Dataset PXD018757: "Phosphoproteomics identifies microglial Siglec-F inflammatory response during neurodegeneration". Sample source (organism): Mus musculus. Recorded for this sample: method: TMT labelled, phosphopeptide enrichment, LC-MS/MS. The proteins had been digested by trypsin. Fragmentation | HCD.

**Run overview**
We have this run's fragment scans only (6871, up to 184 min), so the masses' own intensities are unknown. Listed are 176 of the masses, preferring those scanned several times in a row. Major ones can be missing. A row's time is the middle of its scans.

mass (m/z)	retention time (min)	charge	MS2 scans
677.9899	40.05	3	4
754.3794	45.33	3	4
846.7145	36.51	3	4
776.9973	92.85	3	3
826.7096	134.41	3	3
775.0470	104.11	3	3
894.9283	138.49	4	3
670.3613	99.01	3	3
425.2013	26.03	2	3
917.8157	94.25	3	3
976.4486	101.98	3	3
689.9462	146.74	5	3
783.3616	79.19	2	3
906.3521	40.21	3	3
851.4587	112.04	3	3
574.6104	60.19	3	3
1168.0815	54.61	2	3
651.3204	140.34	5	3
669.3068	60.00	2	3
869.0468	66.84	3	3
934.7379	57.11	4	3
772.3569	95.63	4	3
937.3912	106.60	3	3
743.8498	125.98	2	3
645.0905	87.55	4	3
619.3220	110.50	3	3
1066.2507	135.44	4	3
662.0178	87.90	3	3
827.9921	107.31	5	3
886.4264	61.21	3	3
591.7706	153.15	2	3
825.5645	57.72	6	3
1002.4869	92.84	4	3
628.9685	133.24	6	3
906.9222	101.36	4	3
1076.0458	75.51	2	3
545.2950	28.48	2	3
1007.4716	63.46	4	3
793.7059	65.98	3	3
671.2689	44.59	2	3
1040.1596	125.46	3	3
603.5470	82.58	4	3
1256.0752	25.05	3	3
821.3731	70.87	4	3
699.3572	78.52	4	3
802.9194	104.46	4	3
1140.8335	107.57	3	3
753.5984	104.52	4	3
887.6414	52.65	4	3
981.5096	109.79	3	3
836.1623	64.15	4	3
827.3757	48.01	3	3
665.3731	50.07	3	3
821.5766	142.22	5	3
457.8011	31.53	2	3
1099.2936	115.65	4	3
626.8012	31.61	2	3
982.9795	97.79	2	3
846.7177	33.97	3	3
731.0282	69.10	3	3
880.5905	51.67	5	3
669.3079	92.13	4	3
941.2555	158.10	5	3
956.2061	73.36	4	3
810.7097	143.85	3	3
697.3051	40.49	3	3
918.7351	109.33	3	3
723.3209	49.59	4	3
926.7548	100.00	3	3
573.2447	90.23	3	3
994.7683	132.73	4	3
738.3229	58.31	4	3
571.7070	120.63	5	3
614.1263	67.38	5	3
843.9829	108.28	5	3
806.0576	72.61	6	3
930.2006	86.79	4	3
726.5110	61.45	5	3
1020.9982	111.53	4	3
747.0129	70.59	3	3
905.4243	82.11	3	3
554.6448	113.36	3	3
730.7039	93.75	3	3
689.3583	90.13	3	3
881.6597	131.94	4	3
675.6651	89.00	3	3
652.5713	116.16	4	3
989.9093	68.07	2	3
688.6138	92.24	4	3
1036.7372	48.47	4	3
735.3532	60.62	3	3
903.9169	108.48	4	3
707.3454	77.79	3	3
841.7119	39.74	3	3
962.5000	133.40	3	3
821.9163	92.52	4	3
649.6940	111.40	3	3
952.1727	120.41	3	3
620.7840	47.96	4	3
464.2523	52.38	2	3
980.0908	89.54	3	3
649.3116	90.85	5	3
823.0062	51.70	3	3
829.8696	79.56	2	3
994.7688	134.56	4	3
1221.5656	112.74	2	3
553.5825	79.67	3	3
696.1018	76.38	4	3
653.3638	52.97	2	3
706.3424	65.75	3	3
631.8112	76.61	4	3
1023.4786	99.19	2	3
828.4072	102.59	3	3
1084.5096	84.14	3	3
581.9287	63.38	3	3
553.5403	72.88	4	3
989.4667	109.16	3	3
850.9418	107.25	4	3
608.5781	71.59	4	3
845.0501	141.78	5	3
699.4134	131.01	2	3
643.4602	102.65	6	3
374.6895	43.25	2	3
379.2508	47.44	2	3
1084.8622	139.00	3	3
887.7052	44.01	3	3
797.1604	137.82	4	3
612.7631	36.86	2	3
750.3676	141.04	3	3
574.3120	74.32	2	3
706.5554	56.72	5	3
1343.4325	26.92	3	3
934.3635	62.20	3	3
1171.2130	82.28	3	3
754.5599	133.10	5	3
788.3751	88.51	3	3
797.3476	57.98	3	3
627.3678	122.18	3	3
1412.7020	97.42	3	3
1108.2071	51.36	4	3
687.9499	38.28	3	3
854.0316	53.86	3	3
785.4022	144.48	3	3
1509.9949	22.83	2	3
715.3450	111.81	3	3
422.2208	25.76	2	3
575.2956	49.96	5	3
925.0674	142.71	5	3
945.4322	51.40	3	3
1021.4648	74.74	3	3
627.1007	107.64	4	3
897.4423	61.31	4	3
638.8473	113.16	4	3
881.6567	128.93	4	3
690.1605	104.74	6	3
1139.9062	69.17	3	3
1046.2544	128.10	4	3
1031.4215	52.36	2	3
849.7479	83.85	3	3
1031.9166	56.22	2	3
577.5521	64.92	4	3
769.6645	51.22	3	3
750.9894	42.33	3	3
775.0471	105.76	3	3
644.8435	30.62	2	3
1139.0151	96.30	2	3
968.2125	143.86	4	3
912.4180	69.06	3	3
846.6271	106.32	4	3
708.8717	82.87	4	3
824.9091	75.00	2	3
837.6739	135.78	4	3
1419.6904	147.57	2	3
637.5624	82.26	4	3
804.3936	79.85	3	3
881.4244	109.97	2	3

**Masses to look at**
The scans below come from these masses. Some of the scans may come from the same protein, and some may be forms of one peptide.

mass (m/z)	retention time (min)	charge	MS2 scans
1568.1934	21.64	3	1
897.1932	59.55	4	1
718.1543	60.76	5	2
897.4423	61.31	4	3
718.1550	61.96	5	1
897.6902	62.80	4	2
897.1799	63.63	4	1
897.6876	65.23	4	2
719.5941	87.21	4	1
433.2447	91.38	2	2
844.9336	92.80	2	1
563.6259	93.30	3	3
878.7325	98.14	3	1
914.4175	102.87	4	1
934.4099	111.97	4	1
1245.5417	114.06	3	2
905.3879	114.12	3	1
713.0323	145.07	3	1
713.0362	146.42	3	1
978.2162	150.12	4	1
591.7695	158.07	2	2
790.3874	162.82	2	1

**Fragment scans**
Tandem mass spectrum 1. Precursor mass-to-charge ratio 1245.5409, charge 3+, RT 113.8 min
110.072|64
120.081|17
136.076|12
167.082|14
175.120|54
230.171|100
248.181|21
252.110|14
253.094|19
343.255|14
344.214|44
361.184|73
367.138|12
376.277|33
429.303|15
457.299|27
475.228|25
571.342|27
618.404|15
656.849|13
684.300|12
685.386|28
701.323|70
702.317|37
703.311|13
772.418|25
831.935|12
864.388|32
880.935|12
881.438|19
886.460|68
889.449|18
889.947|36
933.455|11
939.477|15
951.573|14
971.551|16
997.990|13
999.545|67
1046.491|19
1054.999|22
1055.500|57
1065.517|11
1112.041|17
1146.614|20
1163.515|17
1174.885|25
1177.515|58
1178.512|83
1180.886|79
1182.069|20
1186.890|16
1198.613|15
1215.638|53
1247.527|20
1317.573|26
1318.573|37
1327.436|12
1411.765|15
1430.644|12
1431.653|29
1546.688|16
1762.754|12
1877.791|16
Identified fragments: 175.120: y1 +R, 361.184: y3 +GE, 475.228: y4 +N, 701.323: y6 +PE, 864.388: y7 +Y, 1177.515: y10 +PSE, 344.214: b1 +(tmt)-N, 457.299: b2 +L, 571.342: b3 +N, 685.386: b4 +N, 772.418: b5 +S, 886.460: b6 +N, 999.545: b7 +L, 1146.614: b8 +F, 684.300: y6-NH3, 1317.573: y12-H3PO4, 1215.638: b9-H3PO4, 1411.765: b11-H3PO4, 831.935: b13-H3PO4++, 889.449: b14-H3PO4++, 1054.999: b17-H3PO4++, 429.303: a2, 971.551: a7, 252.110: NH internal, 253.094: HD internal, 367.138: NHD internal, 110.072: imm H, 120.081: imm F, 136.076: imm Y, 230.171: whole tag, 889.947: b14-H3PO4++ isotope, 1178.512: y10 isotope, 1318.573: y12-H3PO4 isotope
Potential peptides:
* (tmt)-NLNNSNLFS(ph)PVNHDSEDLAS(ph)PSEYPENGER, high, 98%

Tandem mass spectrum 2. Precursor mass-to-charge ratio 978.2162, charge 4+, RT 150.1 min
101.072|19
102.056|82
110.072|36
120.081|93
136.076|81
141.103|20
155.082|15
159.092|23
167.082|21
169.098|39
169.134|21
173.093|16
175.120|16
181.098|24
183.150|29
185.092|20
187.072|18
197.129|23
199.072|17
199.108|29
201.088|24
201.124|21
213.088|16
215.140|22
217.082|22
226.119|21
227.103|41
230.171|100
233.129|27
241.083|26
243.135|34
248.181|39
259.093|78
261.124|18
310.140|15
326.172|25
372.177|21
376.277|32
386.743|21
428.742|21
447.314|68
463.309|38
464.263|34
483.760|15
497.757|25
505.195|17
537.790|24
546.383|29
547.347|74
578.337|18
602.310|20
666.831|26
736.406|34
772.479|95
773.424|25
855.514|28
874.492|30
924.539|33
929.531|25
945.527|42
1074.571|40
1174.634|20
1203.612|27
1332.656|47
Identified fragments: 447.314: y2 +K(tmt)A, 546.383: y3 +V, 772.479: y5 +PE, 386.743: y5++, 547.347: b3 +(tmt)-IGF, 874.492: b6 +PET, 945.527: b7 +A, 1074.571: b8 +E, 1203.612: b9 +E, 1332.656: b10 +E, 855.514: y6-H2O, 326.172: PEV internal, 372.177: EEL internal, 102.056: imm E, 120.081: imm F, 136.076: imm Y, 230.171: whole tag
Potential peptides:
* (tmt)-IGFPETAEEELEEIASENSDSIY(ph)SSTPEVK(tmt)A, low, 40%
* (tmt)-IGFPETAEEELEEIASENSDSIYSST(ph)PEVK(tmt)A, very low, 35%
Same sequence; the site is what is uncertain.

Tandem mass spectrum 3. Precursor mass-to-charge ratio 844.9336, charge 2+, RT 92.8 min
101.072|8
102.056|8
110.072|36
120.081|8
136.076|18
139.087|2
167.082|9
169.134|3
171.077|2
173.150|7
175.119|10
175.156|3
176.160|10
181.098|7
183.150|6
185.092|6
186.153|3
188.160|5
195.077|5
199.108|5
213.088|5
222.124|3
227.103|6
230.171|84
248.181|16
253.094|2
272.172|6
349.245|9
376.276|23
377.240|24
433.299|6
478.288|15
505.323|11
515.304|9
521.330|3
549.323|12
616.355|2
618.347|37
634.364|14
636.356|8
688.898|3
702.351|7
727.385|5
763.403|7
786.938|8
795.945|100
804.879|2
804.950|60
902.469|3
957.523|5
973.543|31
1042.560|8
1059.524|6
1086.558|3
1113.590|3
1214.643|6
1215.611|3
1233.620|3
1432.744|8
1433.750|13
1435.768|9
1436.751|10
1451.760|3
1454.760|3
Identified fragments: 376.276: y1 +K(tmt), 505.323: y2 +E, 634.364: y3 +E, 763.403: y4 +E, 973.543: y6 +PL, 377.240: b1 +(tmt)-F, 478.288: b2 +T, 549.323: b3 +A, 616.355: y3-H2O, 1042.560: y7-H3PO4, 1113.590: y8-H3PO4, 1214.643: y9-H3PO4, 618.347: b4-H3PO4, 957.523: b7-H3PO4, 1086.558: b8-H3PO4, 1215.611: b9-H3PO4, 349.245: a1, 521.330: a3, 795.945: p-H3PO4++, 102.056: imm E, 120.081: imm F, 230.171: whole tag
Potential peptides:
* (tmt)-FTAS(ph)PLEEEK(tmt), high, 99%

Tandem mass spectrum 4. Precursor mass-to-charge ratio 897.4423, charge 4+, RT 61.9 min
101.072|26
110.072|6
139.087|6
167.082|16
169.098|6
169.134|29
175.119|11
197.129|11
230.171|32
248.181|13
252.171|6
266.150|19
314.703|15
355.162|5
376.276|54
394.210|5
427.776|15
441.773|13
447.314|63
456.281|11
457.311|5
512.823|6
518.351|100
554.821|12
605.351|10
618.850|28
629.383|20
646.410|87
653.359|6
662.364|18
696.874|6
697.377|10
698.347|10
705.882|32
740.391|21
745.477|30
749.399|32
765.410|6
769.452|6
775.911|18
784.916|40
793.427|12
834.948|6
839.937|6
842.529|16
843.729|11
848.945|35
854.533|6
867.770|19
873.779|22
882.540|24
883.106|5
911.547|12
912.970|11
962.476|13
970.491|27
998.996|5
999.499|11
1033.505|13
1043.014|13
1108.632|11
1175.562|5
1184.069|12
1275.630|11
Identified fragments: 376.276: y1 +K(tmt), 447.314: y2 +A, 518.351: y3 +A, 646.410: y4 +Q, 745.477: y5 +V, 842.529: y6 +P, 457.311: b2 +(tmt)-AR, 769.452: b5 +PSQ, 882.540: b6 +L, 441.773: b6++, 1108.632: b8 +PE, 554.821: b8++, 618.850: b9++ +Q, 662.364: b10++ +S, 705.882: b11++ +S, 749.399: b12++ +S, 784.916: b13++ +A, 848.945: b14++ +Q, 912.970: b15++ +Q, 629.383: y4-NH3, 911.547: y7-H3PO4, 456.281: y7-H3PO4++, 512.823: y8-H3PO4++, 653.359: b10-H2O++, 696.874: b11-H2O++, 740.391: b12-H2O++, 775.911: b13-H2O++, 839.937: b14-H2O++, 1033.505: b18-NH3++, 169.134: PV-CO internal, 197.129: PV internal, 355.162: PEQ internal, 101.072: imm Q, 230.171: whole tag, 697.377: b11-H2O++ isotope
Potential peptides:
* (tmt)-ARPSQLPEQSSSAQQNGSVS(ph)DIS(ph)PVQAAK(tmt) picked at isotope +1, very low, 35%
* (tmt)-ARPSQLPEQSSSAQQN(deam)GS(ph)VS(ph)DISPVQAAK(tmt), very low, 30%
* (tmt)-ARPSQLPEQSSSAQQNGS(ph)VSDIS(ph)PVQAAK(tmt) picked at isotope +1, very low, 30%

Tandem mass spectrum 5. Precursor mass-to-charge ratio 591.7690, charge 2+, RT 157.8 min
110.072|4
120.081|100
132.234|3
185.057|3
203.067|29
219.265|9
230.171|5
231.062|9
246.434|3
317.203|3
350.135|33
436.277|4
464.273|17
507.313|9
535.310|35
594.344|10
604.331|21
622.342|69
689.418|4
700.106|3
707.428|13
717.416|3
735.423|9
Identified fragments: 317.203: b1 +(tmt)-S, 464.273: b2 +F, 535.310: b3 +A, 622.342: b4 +S, 735.423: b5 +L, 203.067: y2-H3PO4, 350.135: y3-H3PO4, 604.331: b4-H2O, 717.416: b5-H2O, 436.277: a2, 507.313: a3, 594.344: a4, 707.428: a5, 120.081: imm F, 230.171: whole tag
Potential peptides:
* (tmt)-SFASLFS(ph)D, high, 99%

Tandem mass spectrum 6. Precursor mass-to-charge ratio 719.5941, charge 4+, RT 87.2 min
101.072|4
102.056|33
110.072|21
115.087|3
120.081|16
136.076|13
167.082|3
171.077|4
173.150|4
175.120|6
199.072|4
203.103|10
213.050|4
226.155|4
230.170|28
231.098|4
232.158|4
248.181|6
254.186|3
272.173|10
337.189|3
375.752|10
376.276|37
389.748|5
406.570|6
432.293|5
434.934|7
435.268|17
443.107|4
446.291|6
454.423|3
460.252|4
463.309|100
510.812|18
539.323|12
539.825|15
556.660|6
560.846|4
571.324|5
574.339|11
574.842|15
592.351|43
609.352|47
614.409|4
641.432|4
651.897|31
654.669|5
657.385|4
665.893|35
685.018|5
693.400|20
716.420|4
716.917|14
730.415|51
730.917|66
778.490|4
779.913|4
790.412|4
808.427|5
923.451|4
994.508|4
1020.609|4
Identified fragments: no assignments
Potential peptides: unassigned

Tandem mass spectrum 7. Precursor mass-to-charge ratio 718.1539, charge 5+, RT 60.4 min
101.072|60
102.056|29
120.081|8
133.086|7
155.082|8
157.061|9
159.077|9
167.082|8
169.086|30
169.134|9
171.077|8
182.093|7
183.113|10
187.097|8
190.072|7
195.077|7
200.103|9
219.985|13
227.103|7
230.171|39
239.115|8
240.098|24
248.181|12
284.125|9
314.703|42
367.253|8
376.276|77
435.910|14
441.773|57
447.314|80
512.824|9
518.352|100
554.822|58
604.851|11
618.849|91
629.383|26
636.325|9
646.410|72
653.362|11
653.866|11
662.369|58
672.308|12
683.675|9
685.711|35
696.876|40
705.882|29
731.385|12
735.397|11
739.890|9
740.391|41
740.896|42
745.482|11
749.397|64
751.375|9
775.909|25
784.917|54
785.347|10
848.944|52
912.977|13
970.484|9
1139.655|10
Identified fragments: 376.276: y1 +K(tmt), 447.314: y2 +A, 518.352: y3 +A, 646.410: y4 +Q, 745.482: y5 +V, 441.773: b6++, 554.822: b8++ +PE, 618.849: b9++ +Q, 662.369: b10++ +S, 705.882: b11++ +S, 749.397: b12++ +S, 784.917: b13++ +A, 848.944: b14++ +Q, 912.977: b15++ +Q, 629.383: y4-NH3, 512.824: y8-H3PO4++, 1139.655: y9-H3PO4, 653.362: b10-H2O++, 696.876: b11-H2O++, 740.391: b12-H2O++, 775.909: b13-H2O++, 159.077: SA internal, 200.103: AQ internal, 227.103: PE internal, 101.072: imm Q, 102.056: imm E, 230.171: whole tag, 653.866: b10-H2O++ isotope, 740.896: b12-H2O++ isotope
Potential peptides:
* (tmt)-ARPSQLPEQSSSAQQNGSVS(ph)DIS(ph)PVQAAK(tmt) picked at isotope +1, very low, 35%
* (tmt)-ARPSQLPEQSSSAQQNGS(ph)VSDIS(ph)PVQAAK(tmt) picked at isotope +1, very low, 30%
* (tmt)-ARPSQLPEQSSSAQQN(deam)GS(ph)VS(ph)DISPVQAAK(tmt), very low, 25%
* (tmt)-ARPSQLPEQSSSAQQNGS(ph)VS(ph)DISPVQAAK(tmt) picked at isotope +1, very low, 5%

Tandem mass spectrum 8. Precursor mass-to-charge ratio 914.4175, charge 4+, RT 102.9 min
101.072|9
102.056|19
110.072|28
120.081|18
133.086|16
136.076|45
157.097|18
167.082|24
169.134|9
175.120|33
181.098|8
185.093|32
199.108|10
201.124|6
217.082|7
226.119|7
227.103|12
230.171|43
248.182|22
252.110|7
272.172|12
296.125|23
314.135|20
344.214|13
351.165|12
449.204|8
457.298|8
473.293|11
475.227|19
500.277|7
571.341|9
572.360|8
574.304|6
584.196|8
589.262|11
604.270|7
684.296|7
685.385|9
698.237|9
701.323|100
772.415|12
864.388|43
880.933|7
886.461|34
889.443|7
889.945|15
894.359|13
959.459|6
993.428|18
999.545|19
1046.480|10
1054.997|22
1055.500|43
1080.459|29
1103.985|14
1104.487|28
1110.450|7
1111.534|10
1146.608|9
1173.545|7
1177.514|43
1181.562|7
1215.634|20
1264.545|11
Relative to scan 1, the neutral mass is about 79.96 Da lighter. Shared peaks include scan 1's b6, b7, b8, y1, y4, y6, y7 and y10.
Identified fragments: 175.120: y1 +R, 181.098: y3++ +GE, 475.227: y4 +N, 604.270: y5 +E, 701.323: y6 +P, 351.165: y6++, 864.388: y7 +Y, 993.428: y8 +E, 1080.459: y9 +S, 1177.514: y10 +P, 589.262: y10++, 1264.545: y11 +S, 1104.487: y29+++, 344.214: b1 +(tmt)-N, 457.298: b2 +L, 571.341: b3 +N, 685.385: b4 +N, 772.415: b5 +S, 886.461: b6 +N, 999.545: b7 +L, 1146.608: b8 +F, 1046.480: b16++, 1103.985: b17++ +D, 684.296: y6-NH3, 1215.634: b9-H3PO4, 889.443: b14-H3PO4++, 1054.997: b17-H3PO4++, 1111.534: b18-H3PO4++, 157.097: SP-CO internal, 167.082: SP-H2O internal, 185.093: SP internal, 199.108: PE-CO internal, 217.082: SE internal, 227.103: PE internal, 252.110: NH internal, 296.125: PSE-H2O internal, 314.135: PSE internal, 102.056: imm E, 110.072: imm H, 120.081: imm F, 136.076: imm Y, 230.171: whole tag, 1055.500: b17-H3PO4++ isotope
Potential peptides:
* (tmt)-NLNNSNLFS(ph)PVNHDSEDLASPSEYPENGER, fairly high, 95%

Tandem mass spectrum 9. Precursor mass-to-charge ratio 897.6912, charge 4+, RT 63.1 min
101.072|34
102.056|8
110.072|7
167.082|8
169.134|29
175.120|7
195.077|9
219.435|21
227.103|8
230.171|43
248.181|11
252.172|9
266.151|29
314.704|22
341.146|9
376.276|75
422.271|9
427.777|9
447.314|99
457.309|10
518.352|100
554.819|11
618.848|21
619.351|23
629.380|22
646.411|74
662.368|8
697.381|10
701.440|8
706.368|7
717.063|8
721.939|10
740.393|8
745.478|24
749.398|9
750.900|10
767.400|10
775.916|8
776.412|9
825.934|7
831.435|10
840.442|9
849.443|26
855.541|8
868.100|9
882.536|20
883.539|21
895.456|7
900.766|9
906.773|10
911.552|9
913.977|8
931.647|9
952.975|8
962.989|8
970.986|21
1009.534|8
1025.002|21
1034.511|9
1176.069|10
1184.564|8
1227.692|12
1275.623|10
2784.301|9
Identified fragments: 376.276: y1 +K(tmt), 447.314: y2 +A, 518.352: y3 +A, 646.411: y4 +Q, 745.478: y5 +V, 1009.534: y7 +S(ph)P, 457.309: b2 +(tmt)-AR, 882.536: b6, 554.819: b8++ +PE, 618.848: b9++ +Q, 662.368: b10++ +S, 629.380: y4-NH3, 911.552: y7-H3PO4, 740.393: b12-H3PO4++, 775.916: b13-H3PO4++, 227.103: PE internal, 101.072: imm Q, 102.056: imm E, 230.171: whole tag, 619.351: b9++ isotope, 776.412: b13-H3PO4++ isotope, 883.539: b6 isotope
Potential peptides:
* (tmt)-ARPSQLPEQSSS(ph)AQQNGSVSDIS(ph)PVQAAK(tmt) picked at isotope +2, low, 40%
* (tmt)-ARPSQLPEQSS(ph)SAQQNGSVSDIS(ph)PVQAAK(tmt) picked at isotope +2, very low, 25%
* (tmt)-ARPSQLPEQSSSAQQN(deam)GS(ph)VSDIS(ph)PVQAAK(tmt) picked at isotope +1, very low, 10%
* (tmt)-ARPSQLPEQSSSAQ(deam)QNGS(ph)VSDIS(ph)PVQAAK(tmt) picked at isotope +1, very low, 5%

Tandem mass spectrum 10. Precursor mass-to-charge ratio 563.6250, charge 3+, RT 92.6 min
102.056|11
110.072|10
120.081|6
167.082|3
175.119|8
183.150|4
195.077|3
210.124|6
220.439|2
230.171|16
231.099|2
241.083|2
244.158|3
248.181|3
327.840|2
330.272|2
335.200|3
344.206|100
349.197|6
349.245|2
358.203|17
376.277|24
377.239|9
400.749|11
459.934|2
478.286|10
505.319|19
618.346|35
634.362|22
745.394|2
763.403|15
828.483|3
The same neutral mass as scan 3, at another charge and at about the same time. The peaks in common include that scan's b1, b2, y1, y2, y3 and y4.
Identified fragments: 376.277: y1 +K(tmt), 505.319: y2 +E, 634.362: y3 +E, 763.403: y4 +E, 377.239: b1 +(tmt)-F, 478.286: b2 +T, 244.158: y2-H2O++, 745.394: y4-H2O, 618.346: b4-H3PO4, 828.483: b6-H3PO4, 349.245: a1, 102.056: imm E, 120.081: imm F, 230.171: whole tag
Potential peptides:
* (tmt)-FTAS(ph)PLEEEK(tmt), high, 99%

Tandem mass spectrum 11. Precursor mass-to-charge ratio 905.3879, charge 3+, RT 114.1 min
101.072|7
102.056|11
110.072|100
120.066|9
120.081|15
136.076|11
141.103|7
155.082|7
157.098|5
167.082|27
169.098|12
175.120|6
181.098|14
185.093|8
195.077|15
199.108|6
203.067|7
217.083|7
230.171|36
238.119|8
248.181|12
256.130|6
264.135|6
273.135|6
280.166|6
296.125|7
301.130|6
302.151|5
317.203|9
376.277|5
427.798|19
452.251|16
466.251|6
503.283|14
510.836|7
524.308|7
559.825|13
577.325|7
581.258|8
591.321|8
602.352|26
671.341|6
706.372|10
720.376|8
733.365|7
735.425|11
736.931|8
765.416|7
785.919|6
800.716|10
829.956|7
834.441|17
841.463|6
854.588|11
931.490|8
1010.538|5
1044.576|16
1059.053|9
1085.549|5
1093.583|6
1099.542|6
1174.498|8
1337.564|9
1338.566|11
Identified fragments: 120.066: y1 +T, 317.203: b1 +(tmt)-S, 503.283: b2 +W, 602.352: b3 +V, 765.416: b4 +Y, 102.056: y1-H2O, 217.083: y2-H2O, 1174.498: y12-H3PO4, 1337.564: y13-H3PO4, 834.441: b5-H3PO4, 931.490: b6-H3PO4, 1044.576: b7-H3PO4, 591.321: b8-H3PO4++, 110.072: imm H, 136.076: imm Y, 230.171: whole tag, 1338.566: y13-H3PO4 isotope
Potential peptides:
* (tmt)-SWVYS(ph)PLHYSARPAS(ph)DGESDT, low, 45%
* (tmt)-SWVYS(ph)PLHYS(ph)ARPASDGESDT, low, 45%
* (tmt)-SWVYS(ph)PLHYSARPASDGES(ph)DT, very low, 10%
Same sequence; the site is what is uncertain.

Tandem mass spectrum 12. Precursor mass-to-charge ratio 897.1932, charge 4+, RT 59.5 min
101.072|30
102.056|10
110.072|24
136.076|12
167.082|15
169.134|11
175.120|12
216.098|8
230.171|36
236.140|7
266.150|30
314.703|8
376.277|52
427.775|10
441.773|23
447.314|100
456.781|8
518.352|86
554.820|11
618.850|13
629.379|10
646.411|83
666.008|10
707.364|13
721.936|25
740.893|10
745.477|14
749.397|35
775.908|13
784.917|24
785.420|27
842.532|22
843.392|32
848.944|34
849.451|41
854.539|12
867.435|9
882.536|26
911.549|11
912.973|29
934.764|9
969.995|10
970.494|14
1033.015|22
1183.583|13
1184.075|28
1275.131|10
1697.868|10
Identified fragments: 376.277: y1 +K(tmt), 447.314: y2 +A, 518.352: y3 +A, 646.411: y4 +Q, 745.477: y5 +V, 842.532: y6 +P, 882.536: b6, 441.773: b6++, 554.820: b8++ +PE, 618.850: b9++ +Q, 749.397: b12++ +SSS, 784.917: b13++ +A, 848.944: b14++ +Q, 912.973: b15++ +Q, 969.995: b16++ +N, 629.379: y4-NH3, 911.549: y7-H3PO4, 775.908: b13-H2O++, 1033.015: b18-H3PO4++, 1183.583: b21-H3PO4++, 854.539: a6, 216.098: SQ internal, 101.072: imm Q, 102.056: imm E, 230.171: whole tag, 785.420: b13++ isotope, 849.451: b14++ isotope, 970.494: b16++ isotope, 1184.075: b21-H3PO4++ isotope
Potential peptides:
* (tmt)-ARPSQLPEQSSSAQQNGS(ph)VSDIS(ph)PVQAAK(tmt), fairly high, 85%
* (tmt)-ARPSQLPEQSSSAQQNGSVS(ph)DIS(ph)PVQAAK(tmt), very low, 15%
Same sequence; the site is what is uncertain.

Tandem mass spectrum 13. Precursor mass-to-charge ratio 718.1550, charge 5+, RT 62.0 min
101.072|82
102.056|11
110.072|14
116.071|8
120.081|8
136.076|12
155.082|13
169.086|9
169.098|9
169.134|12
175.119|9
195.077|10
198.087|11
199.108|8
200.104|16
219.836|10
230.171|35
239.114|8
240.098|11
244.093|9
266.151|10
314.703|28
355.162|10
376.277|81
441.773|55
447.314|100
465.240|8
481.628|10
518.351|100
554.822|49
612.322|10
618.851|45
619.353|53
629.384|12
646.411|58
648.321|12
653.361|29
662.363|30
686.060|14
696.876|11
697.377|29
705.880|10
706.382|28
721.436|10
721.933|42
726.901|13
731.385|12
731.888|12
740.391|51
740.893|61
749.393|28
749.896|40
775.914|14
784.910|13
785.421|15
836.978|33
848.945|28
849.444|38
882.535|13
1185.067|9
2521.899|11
Identified fragments: 376.277: y1 +K(tmt), 447.314: y2 +A, 518.351: y3 +A, 646.411: y4 +Q, 882.535: b6, 441.773: b6++, 554.822: b8++ +PE, 618.851: b9++ +Q, 662.363: b10++ +S, 705.880: b11++ +S, 749.393: b12++ +S, 784.910: b13++ +A, 848.945: b14++ +Q, 629.384: y4-NH3, 653.361: b10-H2O++, 696.876: b11-H2O++, 697.377: b11-NH3++, 740.391: b12-H2O++, 740.893: b12-NH3++, 775.914: b13-H2O++, 200.104: AQ internal, 355.162: PEQ internal, 101.072: imm Q, 102.056: imm E, 230.171: whole tag, 619.353: b9++ isotope, 706.382: b11++ isotope, 749.896: b12++ isotope, 849.444: b14++ isotope
Potential peptides:
* (tmt)-ARPSQLPEQSSSAQQNGSVS(ph)DIS(ph)PVQAAK(tmt) picked at isotope +1, very low, 30%
* (tmt)-ARPSQLPEQSSSAQQNGS(ph)VSDIS(ph)PVQAAK(tmt) picked at isotope +1, very low, 30%
* (tmt)-ARPSQLPEQSSSAQQN(deam)GS(ph)VS(ph)DISPVQAAK(tmt), very low, 10%
* (tmt)-ARPSQLPEQSSSAQQNGS(ph)VS(ph)DISPVQAAK(tmt) picked at isotope +1, very low, 5%

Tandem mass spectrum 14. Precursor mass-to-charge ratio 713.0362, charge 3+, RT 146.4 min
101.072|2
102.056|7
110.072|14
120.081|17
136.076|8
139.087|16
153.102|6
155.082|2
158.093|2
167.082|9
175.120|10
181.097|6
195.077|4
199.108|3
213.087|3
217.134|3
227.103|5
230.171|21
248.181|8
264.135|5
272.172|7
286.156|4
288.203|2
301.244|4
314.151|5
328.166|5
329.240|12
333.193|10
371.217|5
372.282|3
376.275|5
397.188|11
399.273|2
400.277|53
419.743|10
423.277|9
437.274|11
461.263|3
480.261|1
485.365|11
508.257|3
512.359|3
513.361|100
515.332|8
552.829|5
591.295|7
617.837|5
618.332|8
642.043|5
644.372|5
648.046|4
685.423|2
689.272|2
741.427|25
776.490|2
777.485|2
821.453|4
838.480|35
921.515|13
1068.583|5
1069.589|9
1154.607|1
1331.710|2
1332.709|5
Identified fragments: 175.120: y1 +R, 288.203: y2 +L, 515.332: y4 +LN, 644.372: y5 +E, 741.427: y6 +P, 371.217: y6++, 838.480: y7 +P, 419.743: y7++, 329.240: b1 +(tmt)-V, 400.277: b2 +A, 513.361: b3 +I, 158.093: y1-NH3, 821.453: y7-NH3, 921.515: y8-H3PO4, 461.263: y8-H3PO4++, 1068.583: y9-H3PO4, 776.490: b6-H3PO4, 301.244: a1, 372.282: a2, 485.365: a3, 199.108: PE-CO internal, 227.103: PE internal, 102.056: imm E, 120.081: imm F, 230.171: whole tag
Potential peptides:
* (tmt)-VAIPPS(ph)PFT(ph)PPELNLR, high, 99%

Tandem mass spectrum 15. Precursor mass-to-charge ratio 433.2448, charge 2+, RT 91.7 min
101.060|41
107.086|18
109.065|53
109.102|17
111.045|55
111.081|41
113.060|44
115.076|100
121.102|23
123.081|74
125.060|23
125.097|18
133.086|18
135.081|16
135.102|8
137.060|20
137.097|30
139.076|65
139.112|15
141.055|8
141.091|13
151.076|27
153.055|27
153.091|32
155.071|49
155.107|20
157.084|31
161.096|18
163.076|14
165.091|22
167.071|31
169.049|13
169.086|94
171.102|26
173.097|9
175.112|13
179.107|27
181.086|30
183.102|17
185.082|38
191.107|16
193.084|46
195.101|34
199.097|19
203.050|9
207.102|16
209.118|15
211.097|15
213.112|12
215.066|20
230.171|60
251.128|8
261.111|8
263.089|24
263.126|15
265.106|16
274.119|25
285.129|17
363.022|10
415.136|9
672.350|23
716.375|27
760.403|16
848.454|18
Identified fragments: no assignments
Potential peptides: none found

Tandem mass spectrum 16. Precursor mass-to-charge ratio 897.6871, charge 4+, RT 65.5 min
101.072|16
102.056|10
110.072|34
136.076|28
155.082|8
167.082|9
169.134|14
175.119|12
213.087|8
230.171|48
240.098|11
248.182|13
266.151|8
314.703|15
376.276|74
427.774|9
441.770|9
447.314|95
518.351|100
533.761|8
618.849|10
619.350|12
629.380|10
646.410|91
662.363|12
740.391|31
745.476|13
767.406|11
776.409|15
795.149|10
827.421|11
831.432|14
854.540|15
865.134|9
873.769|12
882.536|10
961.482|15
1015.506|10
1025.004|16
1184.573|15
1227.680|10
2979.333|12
Identified fragments: 376.276: y1 +K(tmt), 447.314: y2 +A, 518.351: y3 +A, 646.410: y4 +Q, 745.476: y5 +V, 882.536: b6, 441.770: b6++, 618.849: b9++ +PEQ, 662.363: b10++ +S, 629.380: y4-NH3, 740.391: b12-H3PO4++, 854.540: a6, 101.072: imm Q, 102.056: imm E, 230.171: whole tag, 619.350: b9++ isotope
Potential peptides:
* (tmt)-ARPSQLPEQSSS(ph)AQQNGSVSDIS(ph)PVQAAK(tmt) picked at isotope +2, very low, 30%
* (tmt)-ARPSQLPEQSS(ph)SAQQNGSVSDIS(ph)PVQAAK(tmt) picked at isotope +2, very low, 15%
* (tmt)-ARPSQLPEQSSS(ph)AQQNGS(ph)VSDISPVQAAK(tmt) picked at isotope +2, very low, 10%
* (tmt)-ARPSQLPEQSSS(ph)AQQNGSVS(ph)DISPVQAAK(tmt) picked at isotope +2, very low, 10%
Same sequence; the site is what is uncertain.

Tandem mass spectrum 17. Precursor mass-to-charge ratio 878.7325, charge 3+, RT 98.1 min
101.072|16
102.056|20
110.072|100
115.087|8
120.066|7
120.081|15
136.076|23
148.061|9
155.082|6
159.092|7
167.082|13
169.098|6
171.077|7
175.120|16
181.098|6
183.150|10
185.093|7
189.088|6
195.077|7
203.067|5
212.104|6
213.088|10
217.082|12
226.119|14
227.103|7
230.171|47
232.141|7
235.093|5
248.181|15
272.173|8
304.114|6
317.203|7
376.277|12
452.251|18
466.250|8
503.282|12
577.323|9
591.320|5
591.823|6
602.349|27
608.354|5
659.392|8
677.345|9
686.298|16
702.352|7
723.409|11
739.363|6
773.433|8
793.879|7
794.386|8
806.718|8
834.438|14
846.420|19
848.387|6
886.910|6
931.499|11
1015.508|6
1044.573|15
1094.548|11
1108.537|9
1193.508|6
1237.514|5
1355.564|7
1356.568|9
Identified fragments: 120.066: y1 +T, 235.093: y2 +D, 1355.564: y13, 317.203: b1 +(tmt)-S, 503.282: b2 +W, 602.349: b3 +V, 102.056: y1-H2O, 217.082: y2-H2O, 304.114: y3-H2O, 834.438: b5-H3PO4, 931.499: b6-H3PO4, 1044.573: b7-H3PO4, 591.320: b8-H3PO4++, 110.072: imm H, 136.076: imm Y, 159.092: imm W, 230.171: whole tag, 591.823: b8-H3PO4++ isotope, 1356.568: y13 isotope
Potential peptides:
* (tmt)-SWVYS(ph)PLHYSARPASDGESDT, fairly high, 90%

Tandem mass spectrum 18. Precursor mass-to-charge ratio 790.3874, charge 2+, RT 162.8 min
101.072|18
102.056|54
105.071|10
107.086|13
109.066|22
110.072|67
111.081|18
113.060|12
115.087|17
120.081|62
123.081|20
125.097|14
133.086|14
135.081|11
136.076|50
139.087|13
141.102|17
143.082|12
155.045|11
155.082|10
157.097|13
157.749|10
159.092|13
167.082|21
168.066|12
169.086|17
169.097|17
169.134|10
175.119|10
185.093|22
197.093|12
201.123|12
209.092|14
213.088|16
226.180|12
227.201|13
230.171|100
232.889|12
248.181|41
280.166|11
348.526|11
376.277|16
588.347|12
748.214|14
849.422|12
Identified fragments: no assignments
Potential peptides: not identified

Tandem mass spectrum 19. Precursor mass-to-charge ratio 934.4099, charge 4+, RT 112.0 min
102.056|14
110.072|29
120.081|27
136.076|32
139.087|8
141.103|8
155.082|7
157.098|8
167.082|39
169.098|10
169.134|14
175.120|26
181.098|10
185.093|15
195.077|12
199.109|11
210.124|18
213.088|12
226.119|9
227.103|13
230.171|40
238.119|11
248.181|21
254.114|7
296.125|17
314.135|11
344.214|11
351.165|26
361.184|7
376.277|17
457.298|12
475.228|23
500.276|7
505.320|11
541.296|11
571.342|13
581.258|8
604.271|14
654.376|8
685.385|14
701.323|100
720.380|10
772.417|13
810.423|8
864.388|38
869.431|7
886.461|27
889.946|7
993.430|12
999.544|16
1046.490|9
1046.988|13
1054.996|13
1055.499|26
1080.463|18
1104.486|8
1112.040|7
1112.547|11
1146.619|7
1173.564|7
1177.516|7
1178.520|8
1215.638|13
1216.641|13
Same neutral mass as scan 1, at another charge, but 2 min earlier. The peaks in common include scan 1's b7, b8, y1, y3, y4, y6, y7 and y10.
Identified fragments: 175.120: y1 +R, 361.184: y3 +GE, 181.098: y3++, 475.228: y4 +N, 238.119: y4++, 604.271: y5 +E, 701.323: y6 +P, 351.165: y6++, 864.388: y7 +Y, 993.430: y8 +E, 1080.463: y9 +S, 1177.516: y10 +P, 344.214: b1 +(tmt)-N, 457.298: b2 +L, 571.342: b3 +N, 685.385: b4 +N, 772.417: b5 +S, 886.461: b6 +N, 999.544: b7 +L, 1146.619: b8 +F, 869.431: b6-NH3, 1215.638: b9-H3PO4, 1054.996: b17-H3PO4++, 157.098: PS-CO internal, 167.082: PS-H2O internal, 185.093: PS internal, 199.109: PE-CO internal, 227.103: PE internal, 296.125: PSE-H2O internal, 314.135: PSE internal, 102.056: imm E, 110.072: imm H, 120.081: imm F, 136.076: imm Y, 230.171: whole tag, 1055.499: b17-H3PO4++ isotope, 1178.520: y10 isotope, 1216.641: b9-H3PO4 isotope
Potential peptides:
* (tmt)-NLNNSNLFS(ph)PVNHDSEDLAS(ph)PSEYPENGER, medium, 80%
* (tmt)-NLNNSNLFSPVNHDS(ph)EDLAS(ph)PSEYPENGER, very low, 20%
Same sequence; the site is what is uncertain.

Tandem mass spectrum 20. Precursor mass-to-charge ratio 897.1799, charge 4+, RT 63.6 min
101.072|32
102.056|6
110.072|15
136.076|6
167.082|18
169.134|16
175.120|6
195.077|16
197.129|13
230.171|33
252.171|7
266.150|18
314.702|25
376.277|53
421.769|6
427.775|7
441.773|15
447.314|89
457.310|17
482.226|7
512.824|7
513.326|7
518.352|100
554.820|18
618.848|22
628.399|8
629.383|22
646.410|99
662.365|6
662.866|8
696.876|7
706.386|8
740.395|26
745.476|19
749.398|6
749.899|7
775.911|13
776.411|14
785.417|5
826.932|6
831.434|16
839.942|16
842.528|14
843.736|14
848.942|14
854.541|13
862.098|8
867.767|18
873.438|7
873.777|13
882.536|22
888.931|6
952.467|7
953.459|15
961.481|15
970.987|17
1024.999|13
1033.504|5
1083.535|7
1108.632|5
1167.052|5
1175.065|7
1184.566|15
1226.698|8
The same precursor as scan 12, but 4 min later. A modification may sit on another residue here, which would move the fragments between the two sites. The peaks in common include scan 12's b8++, b9++, y1, y2, y3, y4, y5 and y6.
Identified fragments: 376.277: y1 +K(tmt), 447.314: y2 +A, 518.352: y3 +A, 646.410: y4 +Q, 745.476: y5 +V, 842.528: y6 +P, 421.769: y6++, 457.310: b2 +(tmt)-AR, 882.536: b6, 441.773: b6++, 1108.632: b8 +PE, 554.820: b8++, 618.848: b9++ +Q, 662.365: b10++ +S, 888.931: b14++, 1175.065: b20++, 628.399: y4-H2O, 629.383: y4-NH3, 512.824: y8-H3PO4++, 1226.698: y10-H3PO4, 696.876: b11-H3PO4++, 740.395: b12-H3PO4++, 775.911: b13-H3PO4++, 839.942: b14-H3PO4++, 854.541: a6, 169.134: PV-CO internal, 197.129: PV internal, 101.072: imm Q, 102.056: imm E, 230.171: whole tag, 513.326: y8-H3PO4++ isotope, 662.866: b10++ isotope, 776.411: b13-H3PO4++ isotope
Potential peptides:
* (tmt)-ARPSQLPEQSS(ph)SAQQNGSVSDIS(ph)PVQAAK(tmt), medium, 65%
* (tmt)-ARPSQLPEQSSS(ph)AQQNGSVSDIS(ph)PVQAAK(tmt), very low, 10%
* (tmt)-ARPSQLPEQS(ph)SSAQQNGSVSDIS(ph)PVQAAK(tmt), very low, 5%
Same sequence; the site is what is uncertain.

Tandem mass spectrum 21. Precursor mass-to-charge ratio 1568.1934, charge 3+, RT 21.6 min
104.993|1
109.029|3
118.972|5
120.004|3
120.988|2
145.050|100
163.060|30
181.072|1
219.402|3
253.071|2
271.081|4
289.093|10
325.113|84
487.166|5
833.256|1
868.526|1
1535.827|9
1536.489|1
Identified fragments: no assignments
Potential peptides: unidentified

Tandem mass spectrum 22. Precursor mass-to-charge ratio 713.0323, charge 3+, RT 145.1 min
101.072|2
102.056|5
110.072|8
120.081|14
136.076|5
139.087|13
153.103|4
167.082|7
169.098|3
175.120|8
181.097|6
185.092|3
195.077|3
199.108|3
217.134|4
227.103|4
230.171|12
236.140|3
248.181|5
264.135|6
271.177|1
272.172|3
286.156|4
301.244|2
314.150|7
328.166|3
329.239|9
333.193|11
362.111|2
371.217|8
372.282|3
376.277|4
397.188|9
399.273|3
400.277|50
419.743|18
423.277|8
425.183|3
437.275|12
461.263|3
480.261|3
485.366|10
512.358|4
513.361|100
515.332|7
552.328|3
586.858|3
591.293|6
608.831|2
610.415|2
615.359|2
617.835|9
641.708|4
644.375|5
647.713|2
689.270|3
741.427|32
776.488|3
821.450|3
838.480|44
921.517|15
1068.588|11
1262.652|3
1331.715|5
The same precursor as scan 14. Recurring here: that scan's b3, y1, y4, y5, y6, y6++, y7 and y7++.
Identified fragments: 175.120: y1 +R, 515.332: y4 +LNL, 644.375: y5 +E, 741.427: y6 +P, 371.217: y6++, 838.480: y7 +P, 419.743: y7++, 329.239: b1 +(tmt)-V, 400.277: b2 +A, 513.361: b3 +I, 610.415: b4 +P, 271.177: y2-NH3, 821.450: y7-NH3, 921.517: y8-H3PO4, 461.263: y8-H3PO4++, 1068.588: y9-H3PO4, 776.488: b6-H3PO4, 301.244: a1, 372.282: a2, 485.366: a3, 199.108: PE-CO internal, 227.103: PE internal, 362.111: PPS(ph) internal, 102.056: imm E, 120.081: imm F, 230.171: whole tag
Potential peptides:
* (tmt)-VAIPPS(ph)PFT(ph)PPELNLR, high, 99%

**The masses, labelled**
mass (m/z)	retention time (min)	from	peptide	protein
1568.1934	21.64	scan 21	unlabelled	-
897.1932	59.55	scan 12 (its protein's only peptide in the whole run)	(tmt)-ARPSQLPEQSSSAQQNGS(ph)VSDIS(ph)PVQAAK(tmt) (site uncertain)	Kif2a (rests on one peptide)
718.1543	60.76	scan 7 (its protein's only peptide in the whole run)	(tmt)-ARPSQLPEQSSSAQQNGSVS(ph)DIS(ph)PVQAAK(tmt) picked at isotope +1 (modification uncertain)	Kif2a (rests on one peptide)
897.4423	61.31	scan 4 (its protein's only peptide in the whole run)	(tmt)-ARPSQLPEQSSSAQQNGSVS(ph)DIS(ph)PVQAAK(tmt) picked at isotope +1 (modification uncertain)	Kif2a (rests on one peptide)
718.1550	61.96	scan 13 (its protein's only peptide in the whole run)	(tmt)-ARPSQLPEQSSSAQQNGSVS(ph)DIS(ph)PVQAAK(tmt) picked at isotope +1 (only a guess)	Kif2a, if the peptide is right (rests on one peptide)
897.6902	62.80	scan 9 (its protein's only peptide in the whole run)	(tmt)-ARPSQLPEQSSS(ph)AQQNGSVSDIS(ph)PVQAAK(tmt) picked at isotope +2 (modification uncertain)	Kif2a (rests on one peptide)
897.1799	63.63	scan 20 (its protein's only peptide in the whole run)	(tmt)-ARPSQLPEQSS(ph)SAQQNGSVSDIS(ph)PVQAAK(tmt) (uncertain)	Kif2a, if the peptide is right (rests on one peptide)
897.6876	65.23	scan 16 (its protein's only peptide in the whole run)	(tmt)-ARPSQLPEQSSS(ph)AQQNGSVSDIS(ph)PVQAAK(tmt) picked at isotope +2 (only a guess)	Kif2a, if the peptide is right (rests on one peptide)
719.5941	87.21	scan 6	unlabelled	-
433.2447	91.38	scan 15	unlabelled	-
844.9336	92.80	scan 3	(tmt)-FTAS(ph)PLEEEK(tmt)	Blvra
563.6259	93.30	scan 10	(tmt)-FTAS(ph)PLEEEK(tmt)	Blvra
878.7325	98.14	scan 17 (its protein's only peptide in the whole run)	(tmt)-SWVYS(ph)PLHYSARPASDGESDT	Pip5k1c (rests on one peptide)
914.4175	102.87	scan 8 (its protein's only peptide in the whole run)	(tmt)-NLNNSNLFS(ph)PVNHDSEDLASPSEYPENGER	Nup98 (rests on one peptide)
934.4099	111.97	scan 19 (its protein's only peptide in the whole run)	(tmt)-NLNNSNLFS(ph)PVNHDSEDLAS(ph)PSEYPENGER (site uncertain)	Nup98 (rests on one peptide)
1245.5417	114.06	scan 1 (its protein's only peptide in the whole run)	(tmt)-NLNNSNLFS(ph)PVNHDSEDLAS(ph)PSEYPENGER	Nup98 (rests on one peptide)
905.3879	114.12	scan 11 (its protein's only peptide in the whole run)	(tmt)-SWVYS(ph)PLHYSARPAS(ph)DGESDT (site uncertain)	Pip5k1c (rests on one peptide)
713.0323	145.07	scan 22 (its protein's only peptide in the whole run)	(tmt)-VAIPPS(ph)PFT(ph)PPELNLR	Fam217b (rests on one peptide)
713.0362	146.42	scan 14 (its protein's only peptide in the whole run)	(tmt)-VAIPPS(ph)PFT(ph)PPELNLR	Fam217b (rests on one peptide)
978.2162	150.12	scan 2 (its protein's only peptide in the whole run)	(tmt)-IGFPETAEEELEEIASENSDSIY(ph)SSTPEVK(tmt)A (only a guess)	Strap, if the peptide is right (rests on one peptide)
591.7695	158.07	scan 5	(tmt)-SFASLFS(ph)D	Syn1 (or a close relative)
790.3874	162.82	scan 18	unlabelled	-